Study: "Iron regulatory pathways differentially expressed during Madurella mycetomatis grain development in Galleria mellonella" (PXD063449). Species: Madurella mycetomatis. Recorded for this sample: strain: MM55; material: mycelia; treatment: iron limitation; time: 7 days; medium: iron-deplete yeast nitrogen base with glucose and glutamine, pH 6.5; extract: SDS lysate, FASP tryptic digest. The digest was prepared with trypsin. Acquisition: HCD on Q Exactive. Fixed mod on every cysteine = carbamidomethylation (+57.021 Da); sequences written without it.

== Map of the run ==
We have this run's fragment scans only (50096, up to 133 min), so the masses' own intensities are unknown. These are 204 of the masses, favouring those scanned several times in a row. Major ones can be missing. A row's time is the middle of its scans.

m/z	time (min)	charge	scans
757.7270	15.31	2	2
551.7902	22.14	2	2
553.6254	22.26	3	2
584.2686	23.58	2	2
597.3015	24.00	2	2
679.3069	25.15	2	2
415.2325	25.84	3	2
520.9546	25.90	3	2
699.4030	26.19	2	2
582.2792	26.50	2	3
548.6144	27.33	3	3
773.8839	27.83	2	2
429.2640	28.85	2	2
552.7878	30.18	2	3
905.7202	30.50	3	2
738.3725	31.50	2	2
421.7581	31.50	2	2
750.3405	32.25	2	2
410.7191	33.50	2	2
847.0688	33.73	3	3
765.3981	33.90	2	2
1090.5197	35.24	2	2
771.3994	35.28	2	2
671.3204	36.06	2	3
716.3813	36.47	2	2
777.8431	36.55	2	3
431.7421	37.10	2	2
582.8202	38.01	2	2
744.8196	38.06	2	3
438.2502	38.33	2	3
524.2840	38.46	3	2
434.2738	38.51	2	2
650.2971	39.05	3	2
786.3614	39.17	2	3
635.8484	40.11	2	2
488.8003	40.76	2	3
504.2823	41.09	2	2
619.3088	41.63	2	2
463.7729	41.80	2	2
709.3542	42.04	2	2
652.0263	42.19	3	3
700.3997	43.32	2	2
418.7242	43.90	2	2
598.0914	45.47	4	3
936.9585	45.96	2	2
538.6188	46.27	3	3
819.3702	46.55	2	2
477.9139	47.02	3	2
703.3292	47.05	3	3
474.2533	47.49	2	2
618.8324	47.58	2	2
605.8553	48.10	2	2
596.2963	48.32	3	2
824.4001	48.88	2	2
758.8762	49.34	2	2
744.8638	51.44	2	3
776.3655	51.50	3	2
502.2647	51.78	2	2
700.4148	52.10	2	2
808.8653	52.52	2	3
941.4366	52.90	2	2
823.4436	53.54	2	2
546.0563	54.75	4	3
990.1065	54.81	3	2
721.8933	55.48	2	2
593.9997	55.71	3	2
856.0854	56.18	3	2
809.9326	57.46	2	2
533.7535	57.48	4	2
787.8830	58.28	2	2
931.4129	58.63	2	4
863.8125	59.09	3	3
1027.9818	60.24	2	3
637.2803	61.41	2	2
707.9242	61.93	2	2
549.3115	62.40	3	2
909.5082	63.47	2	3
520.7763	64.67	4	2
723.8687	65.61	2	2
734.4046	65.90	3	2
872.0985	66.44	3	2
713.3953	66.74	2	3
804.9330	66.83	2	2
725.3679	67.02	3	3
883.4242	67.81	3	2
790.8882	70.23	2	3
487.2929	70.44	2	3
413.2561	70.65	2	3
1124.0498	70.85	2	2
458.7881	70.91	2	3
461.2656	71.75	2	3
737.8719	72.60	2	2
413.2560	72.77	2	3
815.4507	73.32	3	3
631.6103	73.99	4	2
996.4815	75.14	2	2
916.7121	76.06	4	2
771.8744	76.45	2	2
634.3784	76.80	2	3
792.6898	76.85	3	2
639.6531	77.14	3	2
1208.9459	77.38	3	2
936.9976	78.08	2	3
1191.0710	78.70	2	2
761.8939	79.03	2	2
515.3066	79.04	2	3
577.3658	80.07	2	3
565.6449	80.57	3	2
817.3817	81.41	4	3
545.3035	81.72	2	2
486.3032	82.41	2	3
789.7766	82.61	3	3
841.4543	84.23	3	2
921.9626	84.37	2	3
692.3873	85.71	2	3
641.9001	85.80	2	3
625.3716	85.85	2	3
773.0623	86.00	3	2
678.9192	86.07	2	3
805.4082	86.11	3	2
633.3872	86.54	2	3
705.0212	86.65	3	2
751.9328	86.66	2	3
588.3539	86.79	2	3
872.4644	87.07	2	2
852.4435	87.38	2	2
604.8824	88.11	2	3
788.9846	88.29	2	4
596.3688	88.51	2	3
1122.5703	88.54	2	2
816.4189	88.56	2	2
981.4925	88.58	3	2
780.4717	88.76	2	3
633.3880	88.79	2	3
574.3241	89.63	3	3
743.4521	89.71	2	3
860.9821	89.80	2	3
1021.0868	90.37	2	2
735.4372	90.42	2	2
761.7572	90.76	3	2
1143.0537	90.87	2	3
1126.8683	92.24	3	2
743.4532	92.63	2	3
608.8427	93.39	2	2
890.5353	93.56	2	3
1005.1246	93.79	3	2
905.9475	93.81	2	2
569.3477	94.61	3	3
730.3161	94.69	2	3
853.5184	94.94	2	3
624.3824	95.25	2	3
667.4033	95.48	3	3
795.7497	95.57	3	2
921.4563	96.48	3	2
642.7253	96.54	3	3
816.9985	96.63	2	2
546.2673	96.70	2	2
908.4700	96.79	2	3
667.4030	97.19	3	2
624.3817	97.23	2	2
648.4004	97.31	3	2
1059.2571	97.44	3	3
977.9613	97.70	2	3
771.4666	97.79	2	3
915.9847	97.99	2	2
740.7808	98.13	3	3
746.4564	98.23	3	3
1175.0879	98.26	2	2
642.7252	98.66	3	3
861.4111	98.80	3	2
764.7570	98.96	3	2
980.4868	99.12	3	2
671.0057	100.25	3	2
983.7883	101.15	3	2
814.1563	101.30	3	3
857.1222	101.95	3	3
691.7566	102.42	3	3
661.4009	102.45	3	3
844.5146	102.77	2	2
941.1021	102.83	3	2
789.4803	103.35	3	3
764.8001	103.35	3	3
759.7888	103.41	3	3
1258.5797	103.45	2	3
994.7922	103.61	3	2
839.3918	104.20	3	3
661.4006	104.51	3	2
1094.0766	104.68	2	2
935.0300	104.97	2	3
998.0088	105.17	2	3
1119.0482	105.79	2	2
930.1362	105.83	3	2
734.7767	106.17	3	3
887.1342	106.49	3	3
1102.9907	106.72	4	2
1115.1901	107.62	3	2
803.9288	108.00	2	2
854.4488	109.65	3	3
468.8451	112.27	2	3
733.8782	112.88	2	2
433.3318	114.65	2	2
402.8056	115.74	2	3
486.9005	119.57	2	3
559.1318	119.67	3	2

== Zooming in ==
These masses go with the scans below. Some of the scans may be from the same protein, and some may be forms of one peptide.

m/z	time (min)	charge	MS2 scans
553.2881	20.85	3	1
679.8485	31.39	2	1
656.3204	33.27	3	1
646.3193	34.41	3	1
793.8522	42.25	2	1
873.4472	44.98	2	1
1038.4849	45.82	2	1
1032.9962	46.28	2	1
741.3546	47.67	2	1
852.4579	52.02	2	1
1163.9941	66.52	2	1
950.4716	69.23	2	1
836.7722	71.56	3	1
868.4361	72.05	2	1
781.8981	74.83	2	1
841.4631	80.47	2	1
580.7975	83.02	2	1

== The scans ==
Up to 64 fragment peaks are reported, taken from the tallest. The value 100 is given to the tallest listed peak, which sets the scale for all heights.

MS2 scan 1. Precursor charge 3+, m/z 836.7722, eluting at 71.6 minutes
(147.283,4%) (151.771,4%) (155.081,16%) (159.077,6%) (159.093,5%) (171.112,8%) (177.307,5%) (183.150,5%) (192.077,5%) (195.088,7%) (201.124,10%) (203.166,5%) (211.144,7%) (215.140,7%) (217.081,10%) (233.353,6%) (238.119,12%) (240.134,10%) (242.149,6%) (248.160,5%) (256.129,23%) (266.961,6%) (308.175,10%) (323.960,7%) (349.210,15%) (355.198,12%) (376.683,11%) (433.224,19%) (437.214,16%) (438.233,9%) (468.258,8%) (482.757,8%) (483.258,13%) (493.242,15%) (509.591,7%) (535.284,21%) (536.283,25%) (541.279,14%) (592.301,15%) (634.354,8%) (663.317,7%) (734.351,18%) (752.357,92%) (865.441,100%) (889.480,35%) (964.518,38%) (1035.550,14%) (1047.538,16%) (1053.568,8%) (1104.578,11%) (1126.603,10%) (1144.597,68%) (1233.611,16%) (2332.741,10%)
Plausible peptides:
1. HGLEVSEIVASELPGTPSAVWTTK (confidence 0.99)
Ions assigned: int. PG (155.081), int. AS (159.077), Imm-W (159.093), int. GL (171.112), int. LP-CO (183.150), b2 (195.088), int. LP (211.144), int. SE (217.081), int. PGT-H2O (238.119), y2 (248.160), int. PGT (256.129), b3 (308.175), y3 (349.210), int. PSAV (355.198), b7++ (376.683), b8++ (433.224), b4 (437.214), b9++ (482.757), y4 (535.284), b5 (536.283), int. PSAVW (541.279), y5 (634.354), b7-H2O (734.351), b7 (752.357), b8 (865.441), y8 (889.480), b9 (964.518), b10 (1035.550), y10 (1047.538), b11-H2O (1104.578), y11-H2O (1126.603), y11 (1144.597), b12-H2O (1233.611)

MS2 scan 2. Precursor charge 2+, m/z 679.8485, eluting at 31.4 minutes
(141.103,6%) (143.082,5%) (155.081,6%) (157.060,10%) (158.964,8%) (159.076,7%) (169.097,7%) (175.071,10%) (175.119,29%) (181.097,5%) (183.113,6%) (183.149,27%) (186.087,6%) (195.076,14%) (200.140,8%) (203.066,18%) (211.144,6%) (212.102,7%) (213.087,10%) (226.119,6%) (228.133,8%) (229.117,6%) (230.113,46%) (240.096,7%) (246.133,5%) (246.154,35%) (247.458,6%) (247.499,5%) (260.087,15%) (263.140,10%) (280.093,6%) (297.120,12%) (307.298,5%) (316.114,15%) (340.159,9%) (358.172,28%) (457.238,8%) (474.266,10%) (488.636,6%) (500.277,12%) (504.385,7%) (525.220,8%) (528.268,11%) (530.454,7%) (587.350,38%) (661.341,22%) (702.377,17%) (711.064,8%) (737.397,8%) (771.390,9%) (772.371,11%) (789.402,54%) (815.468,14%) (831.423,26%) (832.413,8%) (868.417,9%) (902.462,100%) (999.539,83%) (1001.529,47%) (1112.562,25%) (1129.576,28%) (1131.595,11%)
Plausible peptides:
1. TQQVAEDLVEAR (confidence 0.99)
Ions assigned: y1 (175.119), int. QV-CO (200.140), b2-H2O (212.102), b2-NH3 (213.087), int. QV (228.133), int. DL (229.117), b2 (230.113), y2 (246.154), int. AED (316.114), b3-H2O (340.159), b3 (358.172), b4 (457.238), y4 (474.266), b5 (528.268), y5 (587.350), y6 (702.377), y7 (831.423), b8-NH3 (868.417), y8 (902.462), y9 (1001.529), y10-NH3 (1112.562), y10 (1129.576)

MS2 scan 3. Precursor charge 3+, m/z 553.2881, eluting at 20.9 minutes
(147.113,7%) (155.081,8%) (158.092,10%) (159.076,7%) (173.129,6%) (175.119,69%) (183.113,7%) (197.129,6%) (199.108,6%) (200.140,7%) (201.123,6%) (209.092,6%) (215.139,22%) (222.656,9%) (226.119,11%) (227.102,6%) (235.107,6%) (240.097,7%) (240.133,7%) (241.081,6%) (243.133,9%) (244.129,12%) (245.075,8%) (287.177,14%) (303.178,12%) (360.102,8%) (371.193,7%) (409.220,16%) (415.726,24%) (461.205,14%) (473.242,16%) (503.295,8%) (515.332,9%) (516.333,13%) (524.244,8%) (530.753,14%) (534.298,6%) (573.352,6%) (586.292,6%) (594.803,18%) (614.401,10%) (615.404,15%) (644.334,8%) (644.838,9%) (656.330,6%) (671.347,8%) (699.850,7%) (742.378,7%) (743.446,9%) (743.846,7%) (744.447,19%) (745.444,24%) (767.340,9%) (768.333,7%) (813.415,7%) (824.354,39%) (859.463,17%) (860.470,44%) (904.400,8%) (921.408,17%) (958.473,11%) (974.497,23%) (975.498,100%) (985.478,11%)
Plausible peptides:
1. LEQVKDDAADEIRR (confidence 0.99)
Ions assigned: y1-NH3 (158.092), y1 (175.119), a2 (215.139), y3++ (222.656), b2 (243.133), y4++ (287.177), b3 (371.193), y7++ (415.726), y8++ (473.242), y9++ (530.753), y4 (573.352), y10-NH3++ (586.292), y10++ (594.803), y11++ (644.334), y11++ M+1 (644.838), y5-NH3 (671.347), y12-NH3++ (699.850), b13++ (742.378), y7-NH3 (813.415)

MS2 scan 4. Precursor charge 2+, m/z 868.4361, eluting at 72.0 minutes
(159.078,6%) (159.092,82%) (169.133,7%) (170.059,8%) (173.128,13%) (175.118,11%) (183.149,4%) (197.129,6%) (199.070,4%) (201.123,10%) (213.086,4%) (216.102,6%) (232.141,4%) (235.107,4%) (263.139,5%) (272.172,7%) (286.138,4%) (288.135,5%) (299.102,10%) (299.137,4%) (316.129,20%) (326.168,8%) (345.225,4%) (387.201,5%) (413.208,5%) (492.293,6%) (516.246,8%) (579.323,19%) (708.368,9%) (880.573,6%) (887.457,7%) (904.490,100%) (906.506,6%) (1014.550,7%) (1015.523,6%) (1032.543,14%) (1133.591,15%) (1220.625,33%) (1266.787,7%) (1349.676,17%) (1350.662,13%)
Plausible peptides:
1. SLWESTQPVESFLGR (confidence 0.99)
Ions assigned: Imm-W (159.092), int. PV-CO (169.133), a2 (173.128), y1 (175.118), int. PV (197.129), b2 (201.123), y2 (232.141), int. SF (235.107), int. WE-CO (288.135), int. WE (316.129), int. PVE (326.168), y3 (345.225), b3 (387.201), y4 (492.293), b4 (516.246), y5 (579.323), y6 (708.368), y8-NH3 (887.457), y8 (904.490), y9-H2O (1014.550), y9-NH3 (1015.523), y9 (1032.543), y10 (1133.591), y11 (1220.625), y12 (1349.676)

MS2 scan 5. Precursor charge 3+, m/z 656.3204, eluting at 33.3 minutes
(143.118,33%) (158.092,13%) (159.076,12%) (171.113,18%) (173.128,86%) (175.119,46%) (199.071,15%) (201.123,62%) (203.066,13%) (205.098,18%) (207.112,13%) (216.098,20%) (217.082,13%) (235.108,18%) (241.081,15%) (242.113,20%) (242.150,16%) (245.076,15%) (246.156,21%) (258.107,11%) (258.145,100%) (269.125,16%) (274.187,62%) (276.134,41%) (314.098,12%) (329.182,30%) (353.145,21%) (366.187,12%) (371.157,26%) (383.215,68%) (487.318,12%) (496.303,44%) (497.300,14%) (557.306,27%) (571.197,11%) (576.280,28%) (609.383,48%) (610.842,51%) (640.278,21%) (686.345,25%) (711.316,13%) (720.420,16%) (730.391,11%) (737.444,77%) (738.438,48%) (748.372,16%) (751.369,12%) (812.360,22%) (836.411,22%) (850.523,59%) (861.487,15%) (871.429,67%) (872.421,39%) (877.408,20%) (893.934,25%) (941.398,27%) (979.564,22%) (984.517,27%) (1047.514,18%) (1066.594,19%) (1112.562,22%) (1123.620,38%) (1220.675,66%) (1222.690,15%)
Plausible peptides:
1. ASQESDEPGSEIQLIHAR (confidence 0.99)
Ions assigned: y1-NH3 (158.092), b2 (159.076), y1 (175.119), int. PGS (242.113), y2 (246.156), b3-H2O (269.125), y3-NH3 (366.187), int. EPGS (371.157), y3 (383.215), y4 (496.303), y5 (609.383), y11++ (610.842), y6-NH3 (720.420), y6 (737.444), y7 (850.523), y8 (979.564), y9 (1066.594), y10 (1123.620), y11 (1220.675)

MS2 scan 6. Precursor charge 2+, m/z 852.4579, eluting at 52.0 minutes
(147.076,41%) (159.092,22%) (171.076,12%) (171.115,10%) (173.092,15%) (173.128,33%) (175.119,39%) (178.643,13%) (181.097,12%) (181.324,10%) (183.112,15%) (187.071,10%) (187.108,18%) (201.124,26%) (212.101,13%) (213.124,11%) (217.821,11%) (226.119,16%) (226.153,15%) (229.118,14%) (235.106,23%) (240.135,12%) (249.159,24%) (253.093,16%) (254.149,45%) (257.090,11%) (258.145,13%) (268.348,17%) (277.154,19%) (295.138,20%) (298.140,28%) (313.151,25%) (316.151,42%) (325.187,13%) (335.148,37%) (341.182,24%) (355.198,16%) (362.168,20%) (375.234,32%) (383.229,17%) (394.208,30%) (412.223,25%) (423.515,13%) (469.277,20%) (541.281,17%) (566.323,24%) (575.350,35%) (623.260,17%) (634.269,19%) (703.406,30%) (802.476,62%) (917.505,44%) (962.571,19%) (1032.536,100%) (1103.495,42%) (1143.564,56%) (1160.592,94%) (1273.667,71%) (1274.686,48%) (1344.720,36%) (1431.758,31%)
Plausible peptides:
1. ATVSALQDDVQSITVR selected as M+1 (confidence 0.90)
Ions assigned: b2 (173.092), int. TV-CO (173.128), y1 (175.119), int. TV-H2O (183.112), int. VS (187.108), int. TV (201.124), int. VSA-H2O (240.135), b3-H2O (254.149), int. VSA (258.145), b4-H2O (341.182), y3 (375.234), b5-H2O (412.223), y5 (575.350), y6 (703.406), y7 (802.476), y8 (917.505), y9 (1032.536), y10-NH3 (1143.564), y10 (1160.592), y11 (1273.667), y12 (1344.720), y13 (1431.758)

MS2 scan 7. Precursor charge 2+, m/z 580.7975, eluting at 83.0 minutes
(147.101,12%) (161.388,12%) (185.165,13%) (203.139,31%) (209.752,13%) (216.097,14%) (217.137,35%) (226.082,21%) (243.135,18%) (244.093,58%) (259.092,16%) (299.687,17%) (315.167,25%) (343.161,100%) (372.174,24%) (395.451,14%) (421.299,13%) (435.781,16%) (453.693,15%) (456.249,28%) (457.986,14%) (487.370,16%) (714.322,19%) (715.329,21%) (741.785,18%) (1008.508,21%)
Plausible peptides: not identified

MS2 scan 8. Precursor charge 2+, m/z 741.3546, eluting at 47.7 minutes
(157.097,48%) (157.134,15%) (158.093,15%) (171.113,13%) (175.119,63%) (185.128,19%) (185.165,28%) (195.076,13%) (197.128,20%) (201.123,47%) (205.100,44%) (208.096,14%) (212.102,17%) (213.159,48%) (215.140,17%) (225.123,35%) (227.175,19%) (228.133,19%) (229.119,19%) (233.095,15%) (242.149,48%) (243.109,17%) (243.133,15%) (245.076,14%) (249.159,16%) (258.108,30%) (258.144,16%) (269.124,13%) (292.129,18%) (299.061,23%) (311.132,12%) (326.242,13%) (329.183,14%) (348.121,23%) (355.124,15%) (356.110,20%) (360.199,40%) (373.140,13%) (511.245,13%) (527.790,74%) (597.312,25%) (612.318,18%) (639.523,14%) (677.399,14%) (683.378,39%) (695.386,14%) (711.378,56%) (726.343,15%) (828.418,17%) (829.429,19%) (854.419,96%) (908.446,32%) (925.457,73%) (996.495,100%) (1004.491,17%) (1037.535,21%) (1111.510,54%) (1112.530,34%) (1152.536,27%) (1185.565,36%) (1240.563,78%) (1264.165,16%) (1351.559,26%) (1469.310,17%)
Plausible peptides:
1. LQEDAAGAEQFFR (confidence 0.99)
Ions assigned: y1-NH3 (158.093), y1 (175.119), b2-NH3 (225.123), b2 (242.149), int. DAA (258.108), y4 (597.312), y7 (854.419), y8 (925.457), y9 (996.495), y10 (1111.510), y11 (1240.563)

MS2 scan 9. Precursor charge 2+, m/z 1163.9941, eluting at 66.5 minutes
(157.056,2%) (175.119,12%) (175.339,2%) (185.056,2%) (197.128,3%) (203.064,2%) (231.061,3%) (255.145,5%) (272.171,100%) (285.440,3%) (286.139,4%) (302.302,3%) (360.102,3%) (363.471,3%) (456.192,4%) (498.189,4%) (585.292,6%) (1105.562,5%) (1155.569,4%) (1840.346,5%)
Plausible peptides:
1. LGDDDEELEFTSDEFPTDPR (confidence 0.60)
Ions assigned: y1 (175.119), int. SD-H2O (185.056), int. SD (203.064), int. DD (231.061), y2-NH3 (255.145), y2 (272.171), b3 (286.139), int. DDE (360.102), b5-H2O (498.189), y5 (585.292)

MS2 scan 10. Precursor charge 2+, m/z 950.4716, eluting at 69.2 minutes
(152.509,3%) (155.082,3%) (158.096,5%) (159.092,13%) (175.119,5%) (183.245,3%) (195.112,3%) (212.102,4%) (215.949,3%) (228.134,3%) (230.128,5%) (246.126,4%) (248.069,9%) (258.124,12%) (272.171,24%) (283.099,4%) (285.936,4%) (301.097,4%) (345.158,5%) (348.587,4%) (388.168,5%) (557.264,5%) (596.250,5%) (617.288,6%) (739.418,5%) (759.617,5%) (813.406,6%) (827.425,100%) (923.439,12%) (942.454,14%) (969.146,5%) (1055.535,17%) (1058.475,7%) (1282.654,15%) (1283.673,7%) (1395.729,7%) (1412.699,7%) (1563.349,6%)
Plausible peptides:
1. WASCINIIDPISEEPR (confidence 0.99)
Ions assigned: y1-NH3 (158.096), Imm-W (159.092), y1 (175.119), int. IN (228.134), a2 (230.128), int. SC (248.069), b2 (258.124), y2 (272.171), b3 (345.158), y5 (617.288), y14-NH3++ (813.406), y7 (827.425), y8 (942.454), y9 (1055.535), y11 (1282.654), y12 (1395.729)

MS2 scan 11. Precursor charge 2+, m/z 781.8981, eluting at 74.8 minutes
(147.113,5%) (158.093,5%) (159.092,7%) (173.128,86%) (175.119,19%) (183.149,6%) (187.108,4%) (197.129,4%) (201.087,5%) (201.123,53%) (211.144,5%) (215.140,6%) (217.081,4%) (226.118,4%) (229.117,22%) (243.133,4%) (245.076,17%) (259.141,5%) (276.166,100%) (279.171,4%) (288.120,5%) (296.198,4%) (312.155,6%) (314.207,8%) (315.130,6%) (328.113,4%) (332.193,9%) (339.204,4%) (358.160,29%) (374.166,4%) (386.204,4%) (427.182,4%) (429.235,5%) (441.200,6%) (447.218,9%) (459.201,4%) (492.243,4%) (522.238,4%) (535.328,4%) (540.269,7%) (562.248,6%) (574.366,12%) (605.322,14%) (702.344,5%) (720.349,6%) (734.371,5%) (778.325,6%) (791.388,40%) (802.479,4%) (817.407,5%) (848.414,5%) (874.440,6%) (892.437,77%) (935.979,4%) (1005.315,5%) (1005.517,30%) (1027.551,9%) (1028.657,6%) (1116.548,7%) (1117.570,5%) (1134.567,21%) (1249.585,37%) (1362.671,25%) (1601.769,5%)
Plausible peptides:
1. TVLDEITGELTDTR (confidence 0.99)
Ions assigned: y1-NH3 (158.093), a2 (173.128), y1 (175.119), int. IT-H2O (197.129), b2 (201.123), int. IT (215.140), int. TD (217.081), int. LD (229.117), int. EI (243.133), int. DE (245.076), y2-NH3 (259.141), y2 (276.166), int. TGE (288.120), b3-H2O (296.198), b3 (314.207), int. LDE (358.160), y3-NH3 (374.166), b4 (429.235), y4 (492.243), b5-H2O (540.269), y5 (605.322), y6 (734.371), y7 (791.388), y8 (892.437), y9 (1005.517), y10-H2O (1116.548), y10 (1134.567), y11 (1249.585), y12 (1362.671)

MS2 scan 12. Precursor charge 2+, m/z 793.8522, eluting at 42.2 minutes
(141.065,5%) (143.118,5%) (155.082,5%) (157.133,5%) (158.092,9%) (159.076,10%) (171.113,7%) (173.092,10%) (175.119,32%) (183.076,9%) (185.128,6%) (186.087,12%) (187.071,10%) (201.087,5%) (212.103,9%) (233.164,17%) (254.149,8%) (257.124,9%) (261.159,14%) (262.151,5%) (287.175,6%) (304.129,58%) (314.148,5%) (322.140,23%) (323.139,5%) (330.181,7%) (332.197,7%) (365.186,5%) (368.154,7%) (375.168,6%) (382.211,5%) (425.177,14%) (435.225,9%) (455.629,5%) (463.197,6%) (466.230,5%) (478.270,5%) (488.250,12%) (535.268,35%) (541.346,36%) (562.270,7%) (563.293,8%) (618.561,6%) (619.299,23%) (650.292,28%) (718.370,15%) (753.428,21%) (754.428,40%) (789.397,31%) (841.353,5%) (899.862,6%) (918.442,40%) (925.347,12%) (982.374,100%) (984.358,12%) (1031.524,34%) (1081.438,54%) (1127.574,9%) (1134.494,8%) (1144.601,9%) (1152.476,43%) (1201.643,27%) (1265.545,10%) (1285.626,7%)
Plausible peptides:
1. SSFLAVGCDDCTVR (confidence 0.99)
Ions assigned: int. AV-CO (143.118), int. LA-CO (157.133), y1-NH3 (158.092), int. AV (171.113), y1 (175.119), int. LA (185.128), int. FL-CO (233.164), int. FL (261.159), b3-H2O (304.129), b3 (322.140), int. FLA (332.197), b4 (435.225), b5-H2O (488.250), y4 (535.268), y5 (650.292), y7 (925.347), y8 (982.374), y9 (1081.438), y10 (1152.476), y11 (1265.545)

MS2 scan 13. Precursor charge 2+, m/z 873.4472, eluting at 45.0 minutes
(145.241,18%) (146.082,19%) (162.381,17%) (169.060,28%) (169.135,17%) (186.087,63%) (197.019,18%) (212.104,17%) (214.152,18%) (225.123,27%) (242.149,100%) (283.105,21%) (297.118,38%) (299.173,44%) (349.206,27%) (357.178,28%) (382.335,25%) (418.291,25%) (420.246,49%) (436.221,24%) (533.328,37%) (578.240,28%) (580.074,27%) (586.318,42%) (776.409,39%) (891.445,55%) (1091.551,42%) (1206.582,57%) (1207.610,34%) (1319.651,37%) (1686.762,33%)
Plausible peptides:
1. LQGQIDSLDNELATTK (confidence 0.99)
Ions assigned: int. QG (186.087), a2 (214.152), b2-NH3 (225.123), b2 (242.149), b3 (299.173), y3 (349.206), int. QID (357.178), y4 (420.246), y5 (533.328), y7 (776.409), y8 (891.445), y10 (1091.551), y11 (1206.582), y12 (1319.651)

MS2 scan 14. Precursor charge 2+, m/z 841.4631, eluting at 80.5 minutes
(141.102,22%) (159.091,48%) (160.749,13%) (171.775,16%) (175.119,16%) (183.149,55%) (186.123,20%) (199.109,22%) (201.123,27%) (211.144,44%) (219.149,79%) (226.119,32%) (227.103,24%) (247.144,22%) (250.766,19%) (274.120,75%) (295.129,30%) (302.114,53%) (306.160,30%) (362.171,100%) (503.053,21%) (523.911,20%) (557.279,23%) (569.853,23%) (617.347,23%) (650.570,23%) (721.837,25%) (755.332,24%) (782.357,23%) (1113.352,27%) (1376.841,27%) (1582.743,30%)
Plausible peptides: unassigned

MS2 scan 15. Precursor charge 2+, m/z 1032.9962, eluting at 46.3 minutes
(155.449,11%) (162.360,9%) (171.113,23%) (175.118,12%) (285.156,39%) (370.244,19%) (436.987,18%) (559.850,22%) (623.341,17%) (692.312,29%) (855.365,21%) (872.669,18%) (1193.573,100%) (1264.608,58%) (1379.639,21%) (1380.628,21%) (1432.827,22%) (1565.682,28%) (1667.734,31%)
Plausible peptides:
1. VANLTGEDAPQIYSVCGNR selected as M+1 (confidence 0.99)
Ions assigned: b2 (171.113), y1 (175.118), b3 (285.156), y6 (692.312), y7 (855.365), y10 (1193.573), y11 (1264.608), y12 (1379.639), y14 (1565.682)

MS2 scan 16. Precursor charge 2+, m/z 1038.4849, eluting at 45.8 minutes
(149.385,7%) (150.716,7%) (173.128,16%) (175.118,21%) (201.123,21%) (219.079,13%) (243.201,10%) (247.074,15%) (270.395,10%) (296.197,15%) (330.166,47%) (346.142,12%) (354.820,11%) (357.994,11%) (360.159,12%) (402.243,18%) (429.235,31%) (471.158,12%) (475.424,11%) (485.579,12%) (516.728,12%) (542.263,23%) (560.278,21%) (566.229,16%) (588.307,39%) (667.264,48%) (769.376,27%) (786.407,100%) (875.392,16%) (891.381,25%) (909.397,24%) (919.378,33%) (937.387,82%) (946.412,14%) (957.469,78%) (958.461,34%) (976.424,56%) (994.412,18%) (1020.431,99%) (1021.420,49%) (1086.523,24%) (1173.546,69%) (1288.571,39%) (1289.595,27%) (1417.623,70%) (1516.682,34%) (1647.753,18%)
Plausible peptides:
1. VTLDMVEDSEGNPTGEVQR (confidence 0.99)
Ions assigned: a2 (173.128), y1 (175.118), b2 (201.123), int. DM-CO (219.079), int. DM (247.074), b3-H2O (296.197), int. TLD (330.166), int. DMV (346.142), int. LDM (360.159), y3 (402.243), b4 (429.235), b5-H2O (542.263), b5 (560.278), y5 (588.307), y7-NH3 (769.376), y7 (786.407), y9 (957.469), y10 (1086.523), y11 (1173.546), y12 (1288.571), y13 (1417.623), y14 (1516.682)

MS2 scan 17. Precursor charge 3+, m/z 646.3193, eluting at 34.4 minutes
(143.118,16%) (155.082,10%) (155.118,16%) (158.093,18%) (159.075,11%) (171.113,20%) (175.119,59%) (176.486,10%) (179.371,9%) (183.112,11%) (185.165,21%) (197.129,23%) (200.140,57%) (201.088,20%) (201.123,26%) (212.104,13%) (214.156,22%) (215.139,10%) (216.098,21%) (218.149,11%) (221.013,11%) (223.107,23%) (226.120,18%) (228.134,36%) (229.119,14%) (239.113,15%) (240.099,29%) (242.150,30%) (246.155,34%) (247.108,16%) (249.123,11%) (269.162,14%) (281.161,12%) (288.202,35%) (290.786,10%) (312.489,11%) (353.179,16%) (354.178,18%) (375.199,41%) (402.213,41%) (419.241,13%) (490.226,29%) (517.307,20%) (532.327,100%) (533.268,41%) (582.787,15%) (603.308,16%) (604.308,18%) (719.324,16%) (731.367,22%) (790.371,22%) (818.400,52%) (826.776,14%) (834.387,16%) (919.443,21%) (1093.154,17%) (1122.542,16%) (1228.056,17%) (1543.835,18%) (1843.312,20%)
Plausible peptides:
1. LQQQLEYSQSQLDEAR selected as M+1 (confidence 0.99)
Ions assigned: y1-NH3 (158.093), y1 (175.119), a2 (214.156), b2 (242.150), y2 (246.155), b3-NH3 (353.179), y3 (375.199), y4 (490.226), y5 (603.308), y5 M+1 (604.308), y6 (731.367), y7 (818.400)

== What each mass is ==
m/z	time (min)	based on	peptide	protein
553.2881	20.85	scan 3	LEQVKDDAADEIRR	Nucleoprotein TPR (A0A175W0V3)
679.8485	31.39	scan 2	TQQVAEDLVEAR	Nucleoprotein TPR (A0A175W0V3)
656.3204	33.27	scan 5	ASQESDEPGSEIQLIHAR	Pre-mRNA-splicing factor RSE1 (A0A175VYQ0)
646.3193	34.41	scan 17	LQQQLEYSQSQLDEAR selected as M+1	Nucleoprotein TPR (A0A175W0V3)
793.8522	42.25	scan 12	SSFLAVGCDDCTVR	Pre-mRNA-splicing factor RSE1 (A0A175VYQ0)
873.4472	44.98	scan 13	LQGQIDSLDNELATTK	Nucleoprotein TPR (A0A175W0V3)
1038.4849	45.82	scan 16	VTLDMVEDSEGNPTGEVQR	Pre-mRNA-splicing factor RSE1 (A0A175VYQ0)
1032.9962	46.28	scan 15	VANLTGEDAPQIYSVCGNR selected as M+1	Pre-mRNA-splicing factor RSE1 (A0A175VYQ0)
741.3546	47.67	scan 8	LQEDAAGAEQFFR	Nucleoprotein TPR (A0A175W0V3)
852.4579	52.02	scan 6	ATVSALQDDVQSITVR selected as M+1	Nucleoprotein TPR (A0A175W0V3)
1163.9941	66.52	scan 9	LGDDDEELEFTSDEFPTDPR (uncertain)	Pre-mRNA-splicing factor RSE1 (A0A175VYQ0), if the peptide is right
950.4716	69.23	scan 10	WASCINIIDPISEEPR	Pre-mRNA-splicing factor RSE1 (A0A175VYQ0)
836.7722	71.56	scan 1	HGLEVSEIVASELPGTPSAVWTTK	Pre-mRNA-splicing factor RSE1 (A0A175VYQ0)
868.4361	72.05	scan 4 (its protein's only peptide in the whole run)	SLWESTQPVESFLGR	D-lactate dehydratase (A0A175VT73) (rests on one peptide)
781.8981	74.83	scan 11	TVLDEITGELTDTR	Pre-mRNA-splicing factor RSE1 (A0A175VYQ0)
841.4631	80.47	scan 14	unknown	-
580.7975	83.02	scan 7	unknown	-

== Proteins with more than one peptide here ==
- Scans 1, 5, 10, 11, 12, 15 and 16: 7 peptides of Pre-mRNA-splicing factor RSE1 (MMYC01_207058, A0A175VYQ0). These scans cover residues 321-339, 431-449, 459-482, 620-633, 686-699, 854-869 and 1056-1073 of its 1211 residues. Scan 9 may belong here too.
- Scans 2, 3, 6, 8, 13 and 17: 6 peptides of Nucleoprotein TPR (MMYC01_208389, A0A175W0V3). These scans cover residues 273-285, 316-329, 612-627, 772-783, 849-864 and 1255-1270 of its 2031 residues.